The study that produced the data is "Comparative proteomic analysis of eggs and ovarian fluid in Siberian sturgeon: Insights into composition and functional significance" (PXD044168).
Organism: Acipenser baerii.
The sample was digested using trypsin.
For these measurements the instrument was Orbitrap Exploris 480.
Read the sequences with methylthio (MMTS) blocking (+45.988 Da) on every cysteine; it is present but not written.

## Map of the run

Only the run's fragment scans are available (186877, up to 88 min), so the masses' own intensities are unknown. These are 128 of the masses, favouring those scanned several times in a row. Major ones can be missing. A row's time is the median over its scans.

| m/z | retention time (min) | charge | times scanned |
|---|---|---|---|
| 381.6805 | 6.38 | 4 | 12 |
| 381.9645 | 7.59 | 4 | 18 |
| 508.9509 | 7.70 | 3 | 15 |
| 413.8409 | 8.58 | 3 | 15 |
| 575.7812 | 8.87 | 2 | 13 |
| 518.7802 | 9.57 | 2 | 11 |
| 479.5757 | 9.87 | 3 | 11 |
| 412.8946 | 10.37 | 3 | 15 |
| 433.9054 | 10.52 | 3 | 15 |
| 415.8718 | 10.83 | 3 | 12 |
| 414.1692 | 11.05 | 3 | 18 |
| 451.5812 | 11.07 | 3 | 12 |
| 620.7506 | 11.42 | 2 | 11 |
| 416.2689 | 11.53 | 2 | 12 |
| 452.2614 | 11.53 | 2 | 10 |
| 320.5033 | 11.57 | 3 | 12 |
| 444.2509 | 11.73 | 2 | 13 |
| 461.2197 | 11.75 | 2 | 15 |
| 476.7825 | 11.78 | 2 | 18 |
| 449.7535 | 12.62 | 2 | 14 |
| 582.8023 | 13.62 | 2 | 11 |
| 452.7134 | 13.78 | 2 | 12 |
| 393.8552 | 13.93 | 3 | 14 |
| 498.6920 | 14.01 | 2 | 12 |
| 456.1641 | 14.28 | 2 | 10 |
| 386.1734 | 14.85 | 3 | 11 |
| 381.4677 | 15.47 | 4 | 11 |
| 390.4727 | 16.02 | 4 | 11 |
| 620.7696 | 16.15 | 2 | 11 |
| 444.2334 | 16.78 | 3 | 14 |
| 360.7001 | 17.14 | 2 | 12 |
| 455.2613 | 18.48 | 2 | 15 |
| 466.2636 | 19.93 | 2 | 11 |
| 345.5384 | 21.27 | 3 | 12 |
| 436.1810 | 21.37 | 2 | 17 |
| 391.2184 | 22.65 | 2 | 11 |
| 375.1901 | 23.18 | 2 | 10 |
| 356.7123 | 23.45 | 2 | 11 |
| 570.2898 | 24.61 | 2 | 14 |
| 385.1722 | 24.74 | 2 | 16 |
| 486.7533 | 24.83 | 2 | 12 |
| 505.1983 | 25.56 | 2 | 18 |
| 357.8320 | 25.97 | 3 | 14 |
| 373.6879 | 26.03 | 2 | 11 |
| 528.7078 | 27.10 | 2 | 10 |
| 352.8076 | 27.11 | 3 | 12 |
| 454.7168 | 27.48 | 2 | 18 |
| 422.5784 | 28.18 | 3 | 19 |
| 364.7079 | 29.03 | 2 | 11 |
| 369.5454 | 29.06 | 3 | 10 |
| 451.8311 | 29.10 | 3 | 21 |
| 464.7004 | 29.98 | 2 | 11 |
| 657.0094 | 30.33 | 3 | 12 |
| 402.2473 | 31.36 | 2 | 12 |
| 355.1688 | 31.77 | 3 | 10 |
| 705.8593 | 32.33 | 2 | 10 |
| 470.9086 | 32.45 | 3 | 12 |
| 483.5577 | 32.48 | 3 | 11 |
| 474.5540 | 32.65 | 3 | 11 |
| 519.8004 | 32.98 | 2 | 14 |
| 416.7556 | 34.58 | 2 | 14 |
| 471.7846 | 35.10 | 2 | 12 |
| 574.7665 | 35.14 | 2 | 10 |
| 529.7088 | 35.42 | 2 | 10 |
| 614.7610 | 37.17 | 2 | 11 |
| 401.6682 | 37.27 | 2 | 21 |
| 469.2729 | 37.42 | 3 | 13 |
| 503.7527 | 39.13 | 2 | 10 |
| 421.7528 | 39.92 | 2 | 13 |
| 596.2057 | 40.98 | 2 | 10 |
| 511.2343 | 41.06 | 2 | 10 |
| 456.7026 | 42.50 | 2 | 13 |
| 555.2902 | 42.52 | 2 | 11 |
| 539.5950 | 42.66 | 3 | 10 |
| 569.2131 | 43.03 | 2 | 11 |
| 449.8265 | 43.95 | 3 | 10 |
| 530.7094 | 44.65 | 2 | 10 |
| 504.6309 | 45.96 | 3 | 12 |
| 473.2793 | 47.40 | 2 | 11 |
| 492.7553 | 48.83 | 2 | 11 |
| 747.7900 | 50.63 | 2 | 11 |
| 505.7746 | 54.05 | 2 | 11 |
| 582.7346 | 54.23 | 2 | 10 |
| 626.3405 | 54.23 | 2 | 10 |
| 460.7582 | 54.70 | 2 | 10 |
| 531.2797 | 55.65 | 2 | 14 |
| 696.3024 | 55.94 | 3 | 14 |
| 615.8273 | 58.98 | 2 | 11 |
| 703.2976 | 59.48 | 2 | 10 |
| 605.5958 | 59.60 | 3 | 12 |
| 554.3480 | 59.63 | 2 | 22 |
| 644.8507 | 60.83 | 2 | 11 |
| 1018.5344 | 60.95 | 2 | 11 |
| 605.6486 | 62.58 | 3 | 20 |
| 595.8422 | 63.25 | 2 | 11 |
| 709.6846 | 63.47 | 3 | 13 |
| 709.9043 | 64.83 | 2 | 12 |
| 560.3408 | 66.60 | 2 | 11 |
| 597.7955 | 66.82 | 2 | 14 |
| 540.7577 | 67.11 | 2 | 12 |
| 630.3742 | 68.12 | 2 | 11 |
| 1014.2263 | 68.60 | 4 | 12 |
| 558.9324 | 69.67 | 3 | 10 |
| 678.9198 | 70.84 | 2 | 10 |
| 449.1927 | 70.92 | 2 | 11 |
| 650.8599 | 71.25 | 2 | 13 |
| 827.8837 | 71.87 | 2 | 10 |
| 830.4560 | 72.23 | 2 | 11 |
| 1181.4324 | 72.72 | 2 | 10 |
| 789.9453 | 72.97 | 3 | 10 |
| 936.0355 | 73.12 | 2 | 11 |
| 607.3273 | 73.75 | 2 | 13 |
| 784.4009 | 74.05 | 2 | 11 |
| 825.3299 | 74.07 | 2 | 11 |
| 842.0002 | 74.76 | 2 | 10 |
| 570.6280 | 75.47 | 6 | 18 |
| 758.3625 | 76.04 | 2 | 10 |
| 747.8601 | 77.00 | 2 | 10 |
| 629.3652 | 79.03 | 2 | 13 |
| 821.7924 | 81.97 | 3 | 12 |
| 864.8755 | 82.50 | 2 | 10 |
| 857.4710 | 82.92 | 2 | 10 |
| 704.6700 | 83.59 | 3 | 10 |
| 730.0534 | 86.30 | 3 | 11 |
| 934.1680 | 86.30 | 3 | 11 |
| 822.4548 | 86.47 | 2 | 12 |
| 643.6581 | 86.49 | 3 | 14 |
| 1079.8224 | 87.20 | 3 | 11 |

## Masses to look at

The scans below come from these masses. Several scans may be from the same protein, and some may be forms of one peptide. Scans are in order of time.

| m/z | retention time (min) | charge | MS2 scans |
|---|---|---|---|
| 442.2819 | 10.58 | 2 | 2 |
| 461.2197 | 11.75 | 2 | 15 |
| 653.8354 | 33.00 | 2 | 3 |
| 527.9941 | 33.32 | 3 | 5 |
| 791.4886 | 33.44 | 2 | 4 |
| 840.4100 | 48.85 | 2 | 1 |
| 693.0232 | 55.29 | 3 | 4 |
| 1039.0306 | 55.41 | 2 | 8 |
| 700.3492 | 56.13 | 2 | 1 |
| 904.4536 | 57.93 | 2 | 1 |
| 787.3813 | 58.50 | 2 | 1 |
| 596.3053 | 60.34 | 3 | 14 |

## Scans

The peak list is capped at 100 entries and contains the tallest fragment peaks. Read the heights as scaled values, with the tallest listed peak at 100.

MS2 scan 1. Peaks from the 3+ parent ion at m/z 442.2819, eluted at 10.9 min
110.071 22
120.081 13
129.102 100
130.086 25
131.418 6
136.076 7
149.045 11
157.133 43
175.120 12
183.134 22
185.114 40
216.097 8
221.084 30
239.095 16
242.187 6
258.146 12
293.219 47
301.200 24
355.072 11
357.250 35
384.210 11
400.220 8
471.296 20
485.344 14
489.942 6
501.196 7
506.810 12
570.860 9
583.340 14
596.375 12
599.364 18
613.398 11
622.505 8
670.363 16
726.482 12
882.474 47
Proposed sequence: KALASQLQKPIK - 0.99
From: Vitellogenin (EOD39_12989, A0A662YPP2, Acipenser ruthenus)
Assigned peaks: 357.250 (y3 +PIK) | 485.344 (y4 +K) | 613.398 (y5 +Q) | 726.482 (y6 +L) | 506.810 (y9²⁺ +ASQ) | 471.296 (b5) | 129.102 (y1-H2O) | 130.086 (y1-NH3) | 242.187 (y2-H2O) | 596.375 (y5-NH3)

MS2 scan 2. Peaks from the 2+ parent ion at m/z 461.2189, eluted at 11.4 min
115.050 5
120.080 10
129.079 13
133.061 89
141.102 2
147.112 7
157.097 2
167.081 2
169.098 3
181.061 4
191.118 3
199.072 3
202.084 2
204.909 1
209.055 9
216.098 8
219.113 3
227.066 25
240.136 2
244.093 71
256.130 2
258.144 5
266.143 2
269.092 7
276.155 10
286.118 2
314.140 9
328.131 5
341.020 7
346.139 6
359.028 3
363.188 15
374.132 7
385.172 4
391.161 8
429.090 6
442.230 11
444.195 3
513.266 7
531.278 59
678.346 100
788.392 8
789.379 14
Proposed sequence: DQFAPSEK - 0.99
From: Vitellogenin (EOD39_12989, A0A662YPP2, Acipenser ruthenus)
Assigned peaks: 147.112 (y1 +K) | 276.155 (y2 +E) | 363.188 (y3 +S) | 531.278 (y5 +AP) | 266.143 (y5²⁺) | 678.346 (y6 +F) | 244.093 (b2 +DQ) | 391.161 (b3 +F) | 258.144 (y2-H2O) | 442.230 (y4-H2O) | 513.266 (y5-H2O) | 788.392 (y7-H2O) | 789.379 (y7-NH3) | 227.066 (b2-NH3) | 374.132 (b3-NH3) | 216.098 (a2) | 141.102 (int. AP-CO) | 169.098 (int. AP) | 191.118 (int. FA-CO) | 219.113 (int. FA) | 256.130 (int. APS) | 385.172 (int. APSE) | 120.080 (immonium F)

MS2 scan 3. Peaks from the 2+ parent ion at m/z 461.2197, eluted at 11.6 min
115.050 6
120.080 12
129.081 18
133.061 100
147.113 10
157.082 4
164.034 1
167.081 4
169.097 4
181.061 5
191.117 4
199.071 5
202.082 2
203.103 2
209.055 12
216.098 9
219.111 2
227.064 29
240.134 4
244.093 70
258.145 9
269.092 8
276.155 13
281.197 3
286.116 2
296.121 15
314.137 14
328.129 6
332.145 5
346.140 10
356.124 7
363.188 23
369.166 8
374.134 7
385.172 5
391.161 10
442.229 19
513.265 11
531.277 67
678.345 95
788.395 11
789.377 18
The same precursor as scan 2 and at about the same time. Recurring here: scan 2's b2, b3, y1, y2, y3, y5 and y6.
Proposed sequence: DQFAPSEK - 0.99
From: Vitellogenin (EOD39_12989, A0A662YPP2, Acipenser ruthenus)
Assigned peaks: 147.113 (y1 +K) | 276.155 (y2 +E) | 363.188 (y3 +S) | 531.277 (y5 +AP) | 678.345 (y6 +F) | 244.093 (b2 +DQ) | 391.161 (b3 +F) | 258.145 (y2-H2O) | 442.229 (y4-H2O) | 513.265 (y5-H2O) | 788.395 (y7-H2O) | 789.377 (y7-NH3) | 227.064 (b2-NH3) | 374.134 (b3-NH3) | 216.098 (a2) | 169.097 (int. AP) | 191.117 (int. FA-CO) | 219.111 (int. FA) | 314.137 (int. PSE) | 385.172 (int. APSE) | 120.080 (immonium F)

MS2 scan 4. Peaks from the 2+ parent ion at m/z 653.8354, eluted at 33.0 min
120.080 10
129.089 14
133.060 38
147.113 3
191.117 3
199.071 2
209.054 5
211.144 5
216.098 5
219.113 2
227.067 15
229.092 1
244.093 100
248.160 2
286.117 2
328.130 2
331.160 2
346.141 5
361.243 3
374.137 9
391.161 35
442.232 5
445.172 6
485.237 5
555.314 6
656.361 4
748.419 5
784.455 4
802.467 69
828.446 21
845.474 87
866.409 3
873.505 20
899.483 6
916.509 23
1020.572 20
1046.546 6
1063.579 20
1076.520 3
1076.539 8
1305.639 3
Relative to scan 3, the neutral mass is about 385.23 Da heavier. Shared peaks include scan 3's b2, b3 and y1. Shifted by that mass: scan 3's y3 to 748.419 (y6 here), y5 to 916.509 (y8 here), y6 to 1063.579 (y9 here).
Proposed sequence: DQFAPSEK(carb)LTK - 0.90
From: Vitellogenin (EOD39_12989, A0A662YPP2, Acipenser ruthenus)
Assigned peaks: 147.113 (y1 +K) | 248.160 (y2 +T) | 361.243 (y3 +L) | 748.419 (y6 +SEK(carb)) | 845.474 (y7 +P) | 916.509 (y8 +A) | 1063.579 (y9 +F) | 244.093 (b2 +DQ) | 391.161 (b3 +F) | 828.446 (y7-NH3) | 899.483 (y8-NH3) | 1046.546 (y9-NH3) | 227.067 (b2-NH3) | 374.137 (b3-NH3) | 445.172 (b4-NH3) | 216.098 (a2) | 191.117 (int. FA-CO) | 219.113 (int. FA) | 485.237 (int. PSEK(carb)) | 120.080 (immonium F)

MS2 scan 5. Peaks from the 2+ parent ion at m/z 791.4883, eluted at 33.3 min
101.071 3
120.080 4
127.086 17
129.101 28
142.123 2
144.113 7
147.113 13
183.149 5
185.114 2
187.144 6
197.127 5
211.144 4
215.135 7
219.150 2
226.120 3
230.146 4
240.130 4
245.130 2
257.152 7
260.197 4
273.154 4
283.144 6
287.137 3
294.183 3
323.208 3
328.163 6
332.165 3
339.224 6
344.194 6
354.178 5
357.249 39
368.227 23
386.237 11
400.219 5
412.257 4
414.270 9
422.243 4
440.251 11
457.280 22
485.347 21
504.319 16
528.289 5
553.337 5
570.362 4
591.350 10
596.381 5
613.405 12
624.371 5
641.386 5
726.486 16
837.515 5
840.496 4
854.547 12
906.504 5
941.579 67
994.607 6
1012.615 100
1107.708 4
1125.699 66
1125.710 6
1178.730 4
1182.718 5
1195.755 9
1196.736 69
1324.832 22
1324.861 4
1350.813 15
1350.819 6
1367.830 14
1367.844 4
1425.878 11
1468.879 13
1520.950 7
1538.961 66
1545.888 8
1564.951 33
Against scan 1, this peptide measures about 257.14 Da heavier. The peaks in common include that scan's y3, y4, y5 and y6.
Proposed sequence: LTK(carb)ALASQLQKPIK - 0.90
From: Vitellogenin (EOD39_12989, A0A662YPP2, Acipenser ruthenus)
Assigned peaks: 147.113 (y1 +K) | 260.197 (y2 +I) | 357.249 (y3 +P) | 485.347 (y4 +K) | 613.405 (y5 +Q) | 726.486 (y6 +L) | 854.547 (y7 +Q) | 941.579 (y8 +S) | 1012.615 (y9 +A) | 1125.699 (y10 +L) | 1196.736 (y11 +A) | 1367.830 (y12 +K(carb)) | 1468.879 (y13 +T) | 386.237 (b3 +LTK(carb)) | 457.280 (b4 +A) | 570.362 (b5 +L) | 129.101 (y1-H2O) | 596.381 (y5-NH3) | 837.515 (y7-NH3) | 994.607 (y9-H2O) | 1178.730 (y11-H2O) | 1350.813 (y12-NH3) | 197.127 (b2-H2O) | 368.227 (b3-H2O) | 440.251 (b4-NH3) | 553.337 (b5-NH3) | 624.371 (b6-NH3) | 187.144 (a2) | 183.149 (int. PI-CO) | 211.144 (int. PI) | 273.154 (int. TK(carb)) | 287.137 (int. ASQ) | 344.194 (int. TK(carb)A) | 400.219 (int. LASQ) | 101.071 (immonium Q)

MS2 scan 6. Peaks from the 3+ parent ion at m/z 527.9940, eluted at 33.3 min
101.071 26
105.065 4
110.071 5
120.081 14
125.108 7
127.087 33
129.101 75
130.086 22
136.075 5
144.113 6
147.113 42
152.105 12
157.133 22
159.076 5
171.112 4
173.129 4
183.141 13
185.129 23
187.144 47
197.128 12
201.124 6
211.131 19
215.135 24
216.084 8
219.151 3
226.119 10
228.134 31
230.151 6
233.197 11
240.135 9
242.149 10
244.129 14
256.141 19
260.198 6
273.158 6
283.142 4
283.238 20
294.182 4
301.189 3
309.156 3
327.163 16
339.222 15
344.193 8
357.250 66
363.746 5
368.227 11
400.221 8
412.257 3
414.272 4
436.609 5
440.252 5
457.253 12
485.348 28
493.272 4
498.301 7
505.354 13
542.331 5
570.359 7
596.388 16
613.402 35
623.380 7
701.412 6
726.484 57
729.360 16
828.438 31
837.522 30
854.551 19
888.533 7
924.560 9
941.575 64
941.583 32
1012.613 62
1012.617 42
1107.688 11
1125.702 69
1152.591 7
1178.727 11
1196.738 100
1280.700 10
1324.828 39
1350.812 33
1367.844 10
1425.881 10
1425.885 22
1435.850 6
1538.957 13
The same neutral mass as scan 5, at another charge and at about the same time. Shared peaks include that scan's y5, y6, y7, y8, y9, y10, y11 and y12.
Proposed sequence: LTK(carb)ALASQLQKPIK - 0.90
From: Vitellogenin (EOD39_12989, A0A662YPP2, Acipenser ruthenus)
Assigned peaks: 147.113 (y1 +K) | 260.198 (y2 +I) | 357.250 (y3 +P) | 485.348 (y4 +K) | 613.402 (y5 +Q) | 726.484 (y6 +L) | 363.746 (y6²⁺) | 854.551 (y7 +Q) | 941.575 (y8 +S) | 1012.613 (y9 +A) | 1125.702 (y10 +L) | 1196.738 (y11 +A) | 1367.844 (y12 +K(carb)) | 215.135 (b2 +LT) | 570.359 (b5 +K(carb)AL) | 1435.850 (b13) | 129.101 (y1-H2O) | 130.086 (y1-NH3) | 837.522 (y7-NH3) | 924.560 (y8-NH3) | 498.301 (y9-NH3²⁺) | 1107.688 (y10-H2O) | 1178.727 (y11-H2O) | 1350.812 (y12-NH3) | 197.128 (b2-H2O) | 368.227 (b3-H2O) | 440.252 (b4-NH3) | 623.380 (b6-H2O) | 187.144 (a2) | 157.133 (int. AL-CO) | 159.076 (int. AS) | 185.129 (int. AL) | 242.149 (int. QL) | 273.158 (int. TK(carb)) | 344.193 (int. TK(carb)A) | 400.221 (int. LASQ) | 101.071 (immonium Q)

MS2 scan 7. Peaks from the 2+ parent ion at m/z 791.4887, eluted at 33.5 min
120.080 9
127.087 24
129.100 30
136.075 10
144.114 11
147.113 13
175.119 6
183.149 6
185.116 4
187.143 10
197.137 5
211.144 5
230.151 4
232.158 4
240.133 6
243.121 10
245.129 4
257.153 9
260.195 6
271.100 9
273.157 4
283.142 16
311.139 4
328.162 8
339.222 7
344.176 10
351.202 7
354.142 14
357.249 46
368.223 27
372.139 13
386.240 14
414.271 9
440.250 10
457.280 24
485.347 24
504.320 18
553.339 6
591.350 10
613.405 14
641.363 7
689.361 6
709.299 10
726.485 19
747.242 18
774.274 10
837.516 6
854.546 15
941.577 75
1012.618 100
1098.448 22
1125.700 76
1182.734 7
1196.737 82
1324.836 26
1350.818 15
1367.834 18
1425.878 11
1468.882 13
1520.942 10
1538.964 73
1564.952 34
Same precursor as scan 5 and at about the same time. Shared peaks include that scan's y6, y7, y8, y9, y10, y11, y12 and y13.
Proposed sequence: LTK(carb)ALASQLQKPIK - 0.90
From: Vitellogenin (EOD39_12989, A0A662YPP2, Acipenser ruthenus)
Assigned peaks: 147.113 (y1 +K) | 260.195 (y2 +I) | 357.249 (y3 +P) | 485.347 (y4 +K) | 613.405 (y5 +Q) | 726.485 (y6 +L) | 854.546 (y7 +Q) | 941.577 (y8 +S) | 1012.618 (y9 +A) | 1125.700 (y10 +L) | 1196.737 (y11 +A) | 1367.834 (y12 +K(carb)) | 1468.882 (y13 +T) | 386.240 (b3 +LTK(carb)) | 457.280 (b4 +A) | 837.516 (y7-NH3) | 1350.818 (y12-NH3) | 440.250 (b4-NH3) | 553.339 (b5-NH3) | 187.143 (a2) | 183.149 (int. PI-CO) | 211.144 (int. PI) | 273.157 (int. TK(carb))

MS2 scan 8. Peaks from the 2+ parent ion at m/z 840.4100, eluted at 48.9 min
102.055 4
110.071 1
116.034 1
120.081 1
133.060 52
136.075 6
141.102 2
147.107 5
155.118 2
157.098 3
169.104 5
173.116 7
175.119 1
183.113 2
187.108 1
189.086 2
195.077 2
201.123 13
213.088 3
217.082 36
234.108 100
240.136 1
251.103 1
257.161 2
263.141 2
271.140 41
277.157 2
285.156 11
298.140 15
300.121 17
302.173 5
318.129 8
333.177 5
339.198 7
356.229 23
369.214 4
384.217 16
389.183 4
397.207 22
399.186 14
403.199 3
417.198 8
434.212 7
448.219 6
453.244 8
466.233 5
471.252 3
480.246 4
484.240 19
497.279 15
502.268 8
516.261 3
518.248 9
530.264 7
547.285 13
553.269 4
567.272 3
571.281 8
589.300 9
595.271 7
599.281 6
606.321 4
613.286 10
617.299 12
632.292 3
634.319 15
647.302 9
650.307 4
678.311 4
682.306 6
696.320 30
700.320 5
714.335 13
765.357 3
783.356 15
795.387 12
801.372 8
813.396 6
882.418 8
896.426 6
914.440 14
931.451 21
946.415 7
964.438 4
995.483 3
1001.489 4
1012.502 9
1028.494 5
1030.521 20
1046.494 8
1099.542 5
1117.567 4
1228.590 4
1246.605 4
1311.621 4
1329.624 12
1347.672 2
Proposed sequence: VGNIYSPAEVSETVTN - 0.99
From: Vitellogenin (EOD39_12989, A0A662YPP2, Acipenser ruthenus)
Assigned peaks: 133.060 (y1 +N) | 234.108 (y2 +T) | 333.177 (y3 +V) | 650.307 (y6 +SET) | 1046.494 (y10) | 157.098 (b2 +VG) | 271.140 (b3 +N) | 547.285 (b5 +IY) | 634.319 (b6 +S) | 931.451 (b9 +PAE) | 1030.521 (b10 +V) | 1117.567 (b11 +S) | 1246.605 (b12 +E) | 116.034 (y1-NH3) | 217.082 (y2-NH3) | 417.198 (y4-NH3) | 632.292 (y6-H2O) | 1028.494 (y10-H2O) | 530.264 (b5-NH3) | 617.299 (b6-NH3) | 714.335 (b7-NH3) | 1012.502 (b10-H2O) | 1099.542 (b11-H2O) | 1228.590 (b12-H2O) | 1329.624 (b13-H2O) | 606.321 (a6) | 183.113 (int. TV-H2O) | 187.108 (int. VS) | 201.123 (int. TV) | 251.103 (int. YS) | 277.157 (int. IY) | 285.156 (int. GNI) | 298.140 (int. PAE) | 300.121 (int. SET-H2O) | 302.173 (int. TVT) | 318.129 (int. SET) | 397.207 (int. PAEV) | 448.219 (int. GNIY) | 484.240 (int. PAEVS) | 613.286 (int. PAEVSE) | 102.055 (immonium E) | 136.075 (immonium Y)

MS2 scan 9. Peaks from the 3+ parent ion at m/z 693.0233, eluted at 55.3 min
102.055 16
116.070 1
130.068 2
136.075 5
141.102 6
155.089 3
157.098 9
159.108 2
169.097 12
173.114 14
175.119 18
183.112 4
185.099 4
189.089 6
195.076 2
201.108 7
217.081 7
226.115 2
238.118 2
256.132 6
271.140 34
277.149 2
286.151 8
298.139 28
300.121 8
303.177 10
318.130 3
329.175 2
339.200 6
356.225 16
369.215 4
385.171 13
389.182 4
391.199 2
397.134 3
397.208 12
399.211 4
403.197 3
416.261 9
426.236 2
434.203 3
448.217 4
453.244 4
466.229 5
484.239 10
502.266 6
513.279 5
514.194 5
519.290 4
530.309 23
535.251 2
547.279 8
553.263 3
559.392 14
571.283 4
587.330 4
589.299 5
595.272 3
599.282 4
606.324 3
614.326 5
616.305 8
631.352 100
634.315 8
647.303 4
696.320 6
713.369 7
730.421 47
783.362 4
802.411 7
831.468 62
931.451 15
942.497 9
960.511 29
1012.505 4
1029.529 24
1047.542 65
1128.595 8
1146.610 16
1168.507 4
Relative to scan 8, this peptide measures about 397.24 Da heavier. Shared peaks include scan 8's b2, b3, b6 and b9. Moved by the same mass: scan 8's y1 to 530.309 (y4 here), y2 to 631.352 (y5 here), y3 to 730.421 (y6 here), y6 to 1047.542 (y9 here).
Proposed sequence: VGNIYSPAEVSETVTNIQR - 0.99
From: Vitellogenin (EOD39_12989, A0A662YPP2, Acipenser ruthenus)
Assigned peaks: 175.119 (y1 +R) | 303.177 (y2 +Q) | 416.261 (y3 +I) | 530.309 (y4 +N) | 631.352 (y5 +T) | 730.421 (y6 +V) | 831.468 (y7 +T) | 960.511 (y8 +E) | 1047.542 (y9 +S) | 1146.610 (y10 +V) | 157.098 (b2 +VG) | 271.140 (b3 +N) | 634.315 (b6 +IYS) | 802.411 (b8 +PA) | 931.451 (b9 +E) | 286.151 (y2-NH3) | 513.279 (y4-NH3) | 614.326 (y5-NH3) | 942.497 (y8-H2O) | 1029.529 (y9-H2O) | 1128.595 (y10-H2O) | 616.305 (b6-H2O) | 1012.505 (b10-H2O) | 606.324 (a6) | 141.102 (int. PA-CO) | 169.097 (int. PA) | 217.081 (int. SE) | 298.139 (int. PAE) | 300.121 (int. SET-H2O) | 318.130 (int. SET) | 385.171 (int. SPAE) | 391.199 (int. NIY) | 397.208 (int. PAEV) | 448.217 (int. GNIY) | 484.239 (int. PAEVS) | 102.055 (immonium E) | 136.075 (immonium Y)

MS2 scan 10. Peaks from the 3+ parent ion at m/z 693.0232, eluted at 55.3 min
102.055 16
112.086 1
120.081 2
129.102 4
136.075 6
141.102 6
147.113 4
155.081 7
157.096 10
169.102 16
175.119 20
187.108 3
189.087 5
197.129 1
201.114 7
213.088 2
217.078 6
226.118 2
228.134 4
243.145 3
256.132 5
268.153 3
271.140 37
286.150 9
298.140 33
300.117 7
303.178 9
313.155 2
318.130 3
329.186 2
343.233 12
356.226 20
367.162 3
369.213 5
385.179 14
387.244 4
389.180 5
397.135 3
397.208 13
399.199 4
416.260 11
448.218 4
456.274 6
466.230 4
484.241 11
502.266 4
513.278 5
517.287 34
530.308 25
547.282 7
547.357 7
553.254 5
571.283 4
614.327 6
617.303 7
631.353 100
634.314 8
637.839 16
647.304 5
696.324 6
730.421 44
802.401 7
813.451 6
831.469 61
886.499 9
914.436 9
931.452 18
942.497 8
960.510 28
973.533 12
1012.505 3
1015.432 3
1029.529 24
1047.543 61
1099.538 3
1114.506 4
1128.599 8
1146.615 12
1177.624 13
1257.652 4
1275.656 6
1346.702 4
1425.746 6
Same precursor as scan 9 and at about the same time. Recurring here: scan 9's y3, y4, y5, y6, y7, y8, y9 and y10.
Proposed sequence: VGNIYSPAEVSETVTNIQR - 0.99
From: Vitellogenin (EOD39_12989, A0A662YPP2, Acipenser ruthenus)
Assigned peaks: 175.119 (y1 +R) | 303.178 (y2 +Q) | 416.260 (y3 +I) | 530.308 (y4 +N) | 631.353 (y5 +T) | 730.421 (y6 +V) | 831.469 (y7 +T) | 960.510 (y8 +E) | 1047.543 (y9 +S) | 1146.615 (y10 +V) | 1275.656 (y11 +E) | 1346.702 (y12 +A) | 157.096 (b2 +VG) | 271.140 (b3 +N) | 547.282 (b5 +IY) | 634.314 (b6 +S) | 802.401 (b8 +PA) | 931.452 (b9 +E) | 286.150 (y2-NH3) | 513.278 (y4-NH3) | 614.327 (y5-NH3) | 813.451 (y7-H2O) | 942.497 (y8-H2O) | 1029.529 (y9-H2O) | 1128.599 (y10-H2O) | 1257.652 (y11-H2O) | 1425.746 (y13-H2O) | 1012.505 (b10-H2O) | 1099.538 (b11-H2O) | 129.102 (a2) | 243.145 (a3) | 187.108 (int. VS) | 228.134 (int. NI) | 298.140 (int. PAE) | 300.117 (int. SET-H2O) | 318.130 (int. SET) | 397.208 (int. PAEV) | 448.218 (int. GNIY) | 484.241 (int. PAEVS) | 102.055 (immonium E) | 112.086 (immonium R-NH3) | 136.075 (immonium Y)

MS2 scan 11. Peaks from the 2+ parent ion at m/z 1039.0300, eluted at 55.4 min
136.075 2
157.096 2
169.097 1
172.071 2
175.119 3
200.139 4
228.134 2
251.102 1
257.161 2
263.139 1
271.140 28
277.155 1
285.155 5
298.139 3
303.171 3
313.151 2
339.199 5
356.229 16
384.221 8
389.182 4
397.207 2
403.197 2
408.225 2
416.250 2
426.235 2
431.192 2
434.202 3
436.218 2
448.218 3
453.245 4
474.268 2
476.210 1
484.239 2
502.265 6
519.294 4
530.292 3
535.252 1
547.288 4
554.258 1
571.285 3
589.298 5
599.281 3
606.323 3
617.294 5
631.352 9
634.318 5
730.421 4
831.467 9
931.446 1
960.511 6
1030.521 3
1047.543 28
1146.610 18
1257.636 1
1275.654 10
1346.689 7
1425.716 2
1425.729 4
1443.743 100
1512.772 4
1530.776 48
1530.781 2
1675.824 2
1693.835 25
Same neutral mass as scan 10, at another charge and at about the same time. The peaks in common include scan 10's y5, y6, y7, y8, y9, y10, y11 and y12.
Proposed sequence: VGNIYSPAEVSETVTNIQR - 0.99
From: Vitellogenin (EOD39_12989, A0A662YPP2, Acipenser ruthenus)
Assigned peaks: 175.119 (y1 +R) | 631.352 (y5) | 730.421 (y6 +V) | 831.467 (y7 +T) | 960.511 (y8 +E) | 1047.543 (y9 +S) | 1146.610 (y10 +V) | 1275.654 (y11 +E) | 1346.689 (y12 +A) | 1443.743 (y13 +P) | 1530.776 (y14 +S) | 1693.835 (y15 +Y) | 157.096 (b2 +VG) | 271.140 (b3 +N) | 384.221 (b4 +I) | 547.288 (b5 +Y) | 634.318 (b6 +S) | 931.446 (b9 +PAE) | 1030.521 (b10 +V) | 1257.636 (y11-H2O) | 1425.729 (y13-H2O) | 1512.772 (y14-H2O) | 1675.824 (y15-H2O) | 617.294 (b6-NH3) | 356.229 (a4) | 519.294 (a5) | 606.323 (a6) | 169.097 (int. PA) | 172.071 (int. GN) | 200.139 (int. NI-CO) | 228.134 (int. NI) | 251.102 (int. YS) | 277.155 (int. IY) | 285.155 (int. GNI) | 298.139 (int. PAE) | 397.207 (int. PAEV) | 448.218 (int. GNIY) | 484.239 (int. PAEVS) | 136.075 (immonium Y)

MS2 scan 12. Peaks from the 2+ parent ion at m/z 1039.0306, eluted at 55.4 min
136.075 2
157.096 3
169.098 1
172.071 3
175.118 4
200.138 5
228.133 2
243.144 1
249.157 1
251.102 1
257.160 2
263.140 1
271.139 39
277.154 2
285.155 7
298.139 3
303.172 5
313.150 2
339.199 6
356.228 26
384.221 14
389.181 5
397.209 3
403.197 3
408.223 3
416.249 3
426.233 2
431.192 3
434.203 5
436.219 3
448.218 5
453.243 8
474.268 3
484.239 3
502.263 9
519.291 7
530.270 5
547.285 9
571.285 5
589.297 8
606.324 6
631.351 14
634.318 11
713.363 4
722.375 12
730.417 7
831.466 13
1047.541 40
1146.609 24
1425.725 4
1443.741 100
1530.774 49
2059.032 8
Same neutral mass as scan 10, in a different charge state and at about the same time. Recurring here: that scan's b5, b6, y1, y5, y6, y7, y9 and y10.
Proposed sequence: VGNIYSPAEVSETVTNIQR - 0.99
From: Vitellogenin (EOD39_12989, A0A662YPP2, Acipenser ruthenus)
Assigned peaks: 175.118 (y1 +R) | 631.351 (y5) | 730.417 (y6 +V) | 831.466 (y7 +T) | 1047.541 (y9 +SE) | 1146.609 (y10 +V) | 1443.741 (y13 +PAE) | 722.375 (y13²⁺) | 1530.774 (y14 +S) | 157.096 (b2 +VG) | 271.139 (b3 +N) | 384.221 (b4 +I) | 547.285 (b5 +Y) | 634.318 (b6 +S) | 1425.725 (y13-H2O) | 713.363 (b7-H2O) | 243.144 (a3) | 356.228 (a4) | 519.291 (a5) | 606.324 (a6) | 169.098 (int. PA) | 172.071 (int. GN) | 200.138 (int. NI-CO) | 228.133 (int. NI) | 249.157 (int. IY-CO) | 251.102 (int. YS) | 277.154 (int. IY) | 285.155 (int. GNI) | 298.139 (int. PAE) | 397.209 (int. PAEV) | 448.218 (int. GNIY) | 484.239 (int. PAEVS) | 136.075 (immonium Y)

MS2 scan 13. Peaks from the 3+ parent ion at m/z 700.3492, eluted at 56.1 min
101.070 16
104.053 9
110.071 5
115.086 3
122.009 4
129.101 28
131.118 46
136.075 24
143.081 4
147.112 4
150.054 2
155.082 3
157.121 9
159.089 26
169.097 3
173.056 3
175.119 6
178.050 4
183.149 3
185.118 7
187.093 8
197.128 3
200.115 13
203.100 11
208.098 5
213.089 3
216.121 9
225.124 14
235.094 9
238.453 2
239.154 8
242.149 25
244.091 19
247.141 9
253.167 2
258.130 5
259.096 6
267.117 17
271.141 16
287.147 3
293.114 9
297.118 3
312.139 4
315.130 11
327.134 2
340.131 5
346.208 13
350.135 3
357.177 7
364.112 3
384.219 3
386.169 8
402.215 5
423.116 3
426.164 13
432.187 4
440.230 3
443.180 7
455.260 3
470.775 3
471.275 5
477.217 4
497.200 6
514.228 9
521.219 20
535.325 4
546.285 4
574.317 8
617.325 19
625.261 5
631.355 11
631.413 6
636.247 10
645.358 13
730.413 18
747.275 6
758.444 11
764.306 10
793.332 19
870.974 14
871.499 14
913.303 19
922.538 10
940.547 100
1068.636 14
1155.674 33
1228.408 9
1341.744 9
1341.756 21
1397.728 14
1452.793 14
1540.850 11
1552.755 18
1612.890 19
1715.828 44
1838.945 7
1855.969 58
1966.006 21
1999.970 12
Proposed sequence: no confident match

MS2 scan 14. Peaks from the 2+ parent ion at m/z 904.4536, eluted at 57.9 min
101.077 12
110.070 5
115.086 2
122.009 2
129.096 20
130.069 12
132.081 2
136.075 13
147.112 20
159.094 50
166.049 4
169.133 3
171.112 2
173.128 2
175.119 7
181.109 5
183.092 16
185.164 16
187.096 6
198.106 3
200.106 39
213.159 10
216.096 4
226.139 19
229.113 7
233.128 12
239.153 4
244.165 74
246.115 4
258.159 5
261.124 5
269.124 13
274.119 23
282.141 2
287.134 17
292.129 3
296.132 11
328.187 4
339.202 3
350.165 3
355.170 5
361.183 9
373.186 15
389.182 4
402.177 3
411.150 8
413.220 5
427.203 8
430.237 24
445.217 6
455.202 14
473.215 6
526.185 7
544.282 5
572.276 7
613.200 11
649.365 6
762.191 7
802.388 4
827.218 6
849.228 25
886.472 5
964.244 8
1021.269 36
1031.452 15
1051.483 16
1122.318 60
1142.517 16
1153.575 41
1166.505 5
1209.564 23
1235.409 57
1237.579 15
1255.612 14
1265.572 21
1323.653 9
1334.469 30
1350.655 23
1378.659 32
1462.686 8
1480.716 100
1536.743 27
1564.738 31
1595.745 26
Proposed sequence: IVDPQINEYNGIWPK with a sodium ion in place of a proton (+21.982 Da) (unlocalised) - 0.90
From: Vitellogenin (EOD39_12989, A0A662YPP2, Acipenser ruthenus)
Assigned peaks: 147.112 (y1 +K) | 244.165 (y2 +P) | 1142.517 (y9) | 1255.612 (y10 +I) | 1480.716 (y12 +PQ) | 1595.745 (y13 +D) | 213.159 (b2 +IV) | 328.187 (b3 +D) | 1265.572 (b11) | 1378.659 (b12 +I) | 1564.738 (b13 +W) | 413.220 (y3-NH3) | 1237.579 (y10-H2O) | 185.164 (a2) | 1350.655 (a12) | 1536.743 (a13) | 339.202 (int. PQI) | 136.075 (immonium Y) | 159.094 (immonium W)

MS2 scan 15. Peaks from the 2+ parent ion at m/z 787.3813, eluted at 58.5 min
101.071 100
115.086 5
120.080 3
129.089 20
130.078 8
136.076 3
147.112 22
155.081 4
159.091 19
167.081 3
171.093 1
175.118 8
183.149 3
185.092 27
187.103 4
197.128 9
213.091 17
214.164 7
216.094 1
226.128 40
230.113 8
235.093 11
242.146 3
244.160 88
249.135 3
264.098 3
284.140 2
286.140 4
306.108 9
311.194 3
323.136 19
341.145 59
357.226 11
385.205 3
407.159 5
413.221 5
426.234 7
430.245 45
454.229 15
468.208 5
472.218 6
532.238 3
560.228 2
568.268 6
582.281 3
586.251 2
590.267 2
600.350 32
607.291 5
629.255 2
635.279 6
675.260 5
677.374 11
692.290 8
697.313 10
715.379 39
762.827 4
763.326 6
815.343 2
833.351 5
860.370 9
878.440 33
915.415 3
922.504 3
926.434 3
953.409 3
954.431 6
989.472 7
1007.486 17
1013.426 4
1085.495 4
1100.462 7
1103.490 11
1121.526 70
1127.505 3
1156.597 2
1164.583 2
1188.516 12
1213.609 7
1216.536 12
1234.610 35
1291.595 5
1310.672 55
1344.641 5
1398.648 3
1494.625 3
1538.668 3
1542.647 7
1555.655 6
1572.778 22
Proposed sequence: DPQINEYNGIWPK - 0.99
From: Vitellogenin (EOD39_12989, A0A662YPP2, Acipenser ruthenus)
Assigned peaks: 147.112 (y1 +K) | 430.245 (y3 +WP) | 600.350 (y5 +GI) | 341.145 (b3 +DPQ) | 454.229 (b4 +I) | 568.268 (b5 +N) | 697.313 (b6 +E) | 860.370 (b7 +Y) | 413.221 (y3-NH3) | 989.472 (y8-NH3) | 323.136 (b3-H2O) | 1013.426 (b9-H2O) | 1127.505 (b10-NH3) | 185.092 (a2) | 426.234 (a4) | 407.159 (int. NEY) | 101.071 (immonium Q) | 136.076 (immonium Y) | 159.091 (immonium W)

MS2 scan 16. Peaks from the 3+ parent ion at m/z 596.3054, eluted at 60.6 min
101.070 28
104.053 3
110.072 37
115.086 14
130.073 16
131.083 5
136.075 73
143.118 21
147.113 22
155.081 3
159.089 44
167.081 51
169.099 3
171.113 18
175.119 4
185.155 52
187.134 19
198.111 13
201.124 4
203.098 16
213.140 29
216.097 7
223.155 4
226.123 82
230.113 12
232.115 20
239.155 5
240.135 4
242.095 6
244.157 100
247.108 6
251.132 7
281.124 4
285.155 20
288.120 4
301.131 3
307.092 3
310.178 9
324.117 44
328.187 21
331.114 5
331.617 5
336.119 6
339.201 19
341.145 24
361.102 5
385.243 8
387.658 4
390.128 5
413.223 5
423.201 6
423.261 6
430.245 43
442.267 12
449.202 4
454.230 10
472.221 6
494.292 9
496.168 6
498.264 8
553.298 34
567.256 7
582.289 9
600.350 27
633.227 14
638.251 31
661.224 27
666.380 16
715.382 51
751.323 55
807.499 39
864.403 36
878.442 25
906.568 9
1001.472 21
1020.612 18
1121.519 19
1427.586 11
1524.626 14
Compared with scan 14, this peptide measures about 21.00 Da lighter. Shared peaks include scan 14's b3 and y1. Moved by the same mass: that scan's y9 to 1121.519.
Proposed sequence: IVDPQINEYN(deam)GIWPK - 0.99
From: Vitellogenin (EOD39_12989, A0A662YPP2, Acipenser ruthenus)
Assigned peaks: 147.113 (y1 +K) | 430.245 (y3 +WP) | 600.350 (y5 +GI) | 715.382 (y6 +N(deam)) | 878.442 (y7 +Y) | 1121.519 (y9 +NE) | 328.187 (b3 +IVD) | 553.298 (b5 +PQ) | 666.380 (b6 +I) | 413.223 (y3-NH3) | 310.178 (b3-H2O) | 336.119 (int. YN(deam)G) | 339.201 (int. PQI) | 341.145 (int. DPQ) | 449.202 (int. YN(deam)GI) | 454.230 (int. DPQI) | 472.221 (int. N(deam)GIW) | 582.289 (int. PQINE) | 101.070 (immonium Q) | 136.075 (immonium Y) | 159.089 (immonium W)

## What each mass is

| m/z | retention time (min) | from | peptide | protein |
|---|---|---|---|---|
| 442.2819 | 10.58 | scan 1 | KALASQLQKPIK | Vitellogenin (A0A662YPP2) |
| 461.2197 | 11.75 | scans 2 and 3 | DQFAPSEK | Vitellogenin (A0A662YPP2) |
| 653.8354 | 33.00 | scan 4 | DQFAPSEK(carb)LTK | Vitellogenin (A0A662YPP2) |
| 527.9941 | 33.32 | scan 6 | LTK(carb)ALASQLQKPIK | Vitellogenin (A0A662YPP2) |
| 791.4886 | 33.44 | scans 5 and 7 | LTK(carb)ALASQLQKPIK | Vitellogenin (A0A662YPP2) |
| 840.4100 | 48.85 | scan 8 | VGNIYSPAEVSETVTN | Vitellogenin (A0A662YPP2) |
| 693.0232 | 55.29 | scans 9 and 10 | VGNIYSPAEVSETVTNIQR | Vitellogenin (A0A662YPP2) |
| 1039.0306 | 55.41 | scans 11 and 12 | VGNIYSPAEVSETVTNIQR | Vitellogenin (A0A662YPP2) |
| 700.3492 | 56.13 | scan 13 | no label | - |
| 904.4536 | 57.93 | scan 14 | IVDPQINEYNGIWPK with a sodium ion in place of a proton (+21.982 Da) (unlocalised) | Vitellogenin (A0A662YPP2) |
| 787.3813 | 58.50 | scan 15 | DPQINEYNGIWPK | Vitellogenin (A0A662YPP2) |
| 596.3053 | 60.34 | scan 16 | IVDPQINEYN(deam)GIWPK | Vitellogenin (A0A662YPP2) |

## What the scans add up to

- Scans 1, 2, 3, 4, 5, 6, 7, 8, 9, 10, 11, 12, 14, 15 and 16: 8 peptides of Vitellogenin (EOD39_12989, A0A662YPP2, Acipenser ruthenus). These scans cover residues 68-104 and 112-130 of its 1635 residues.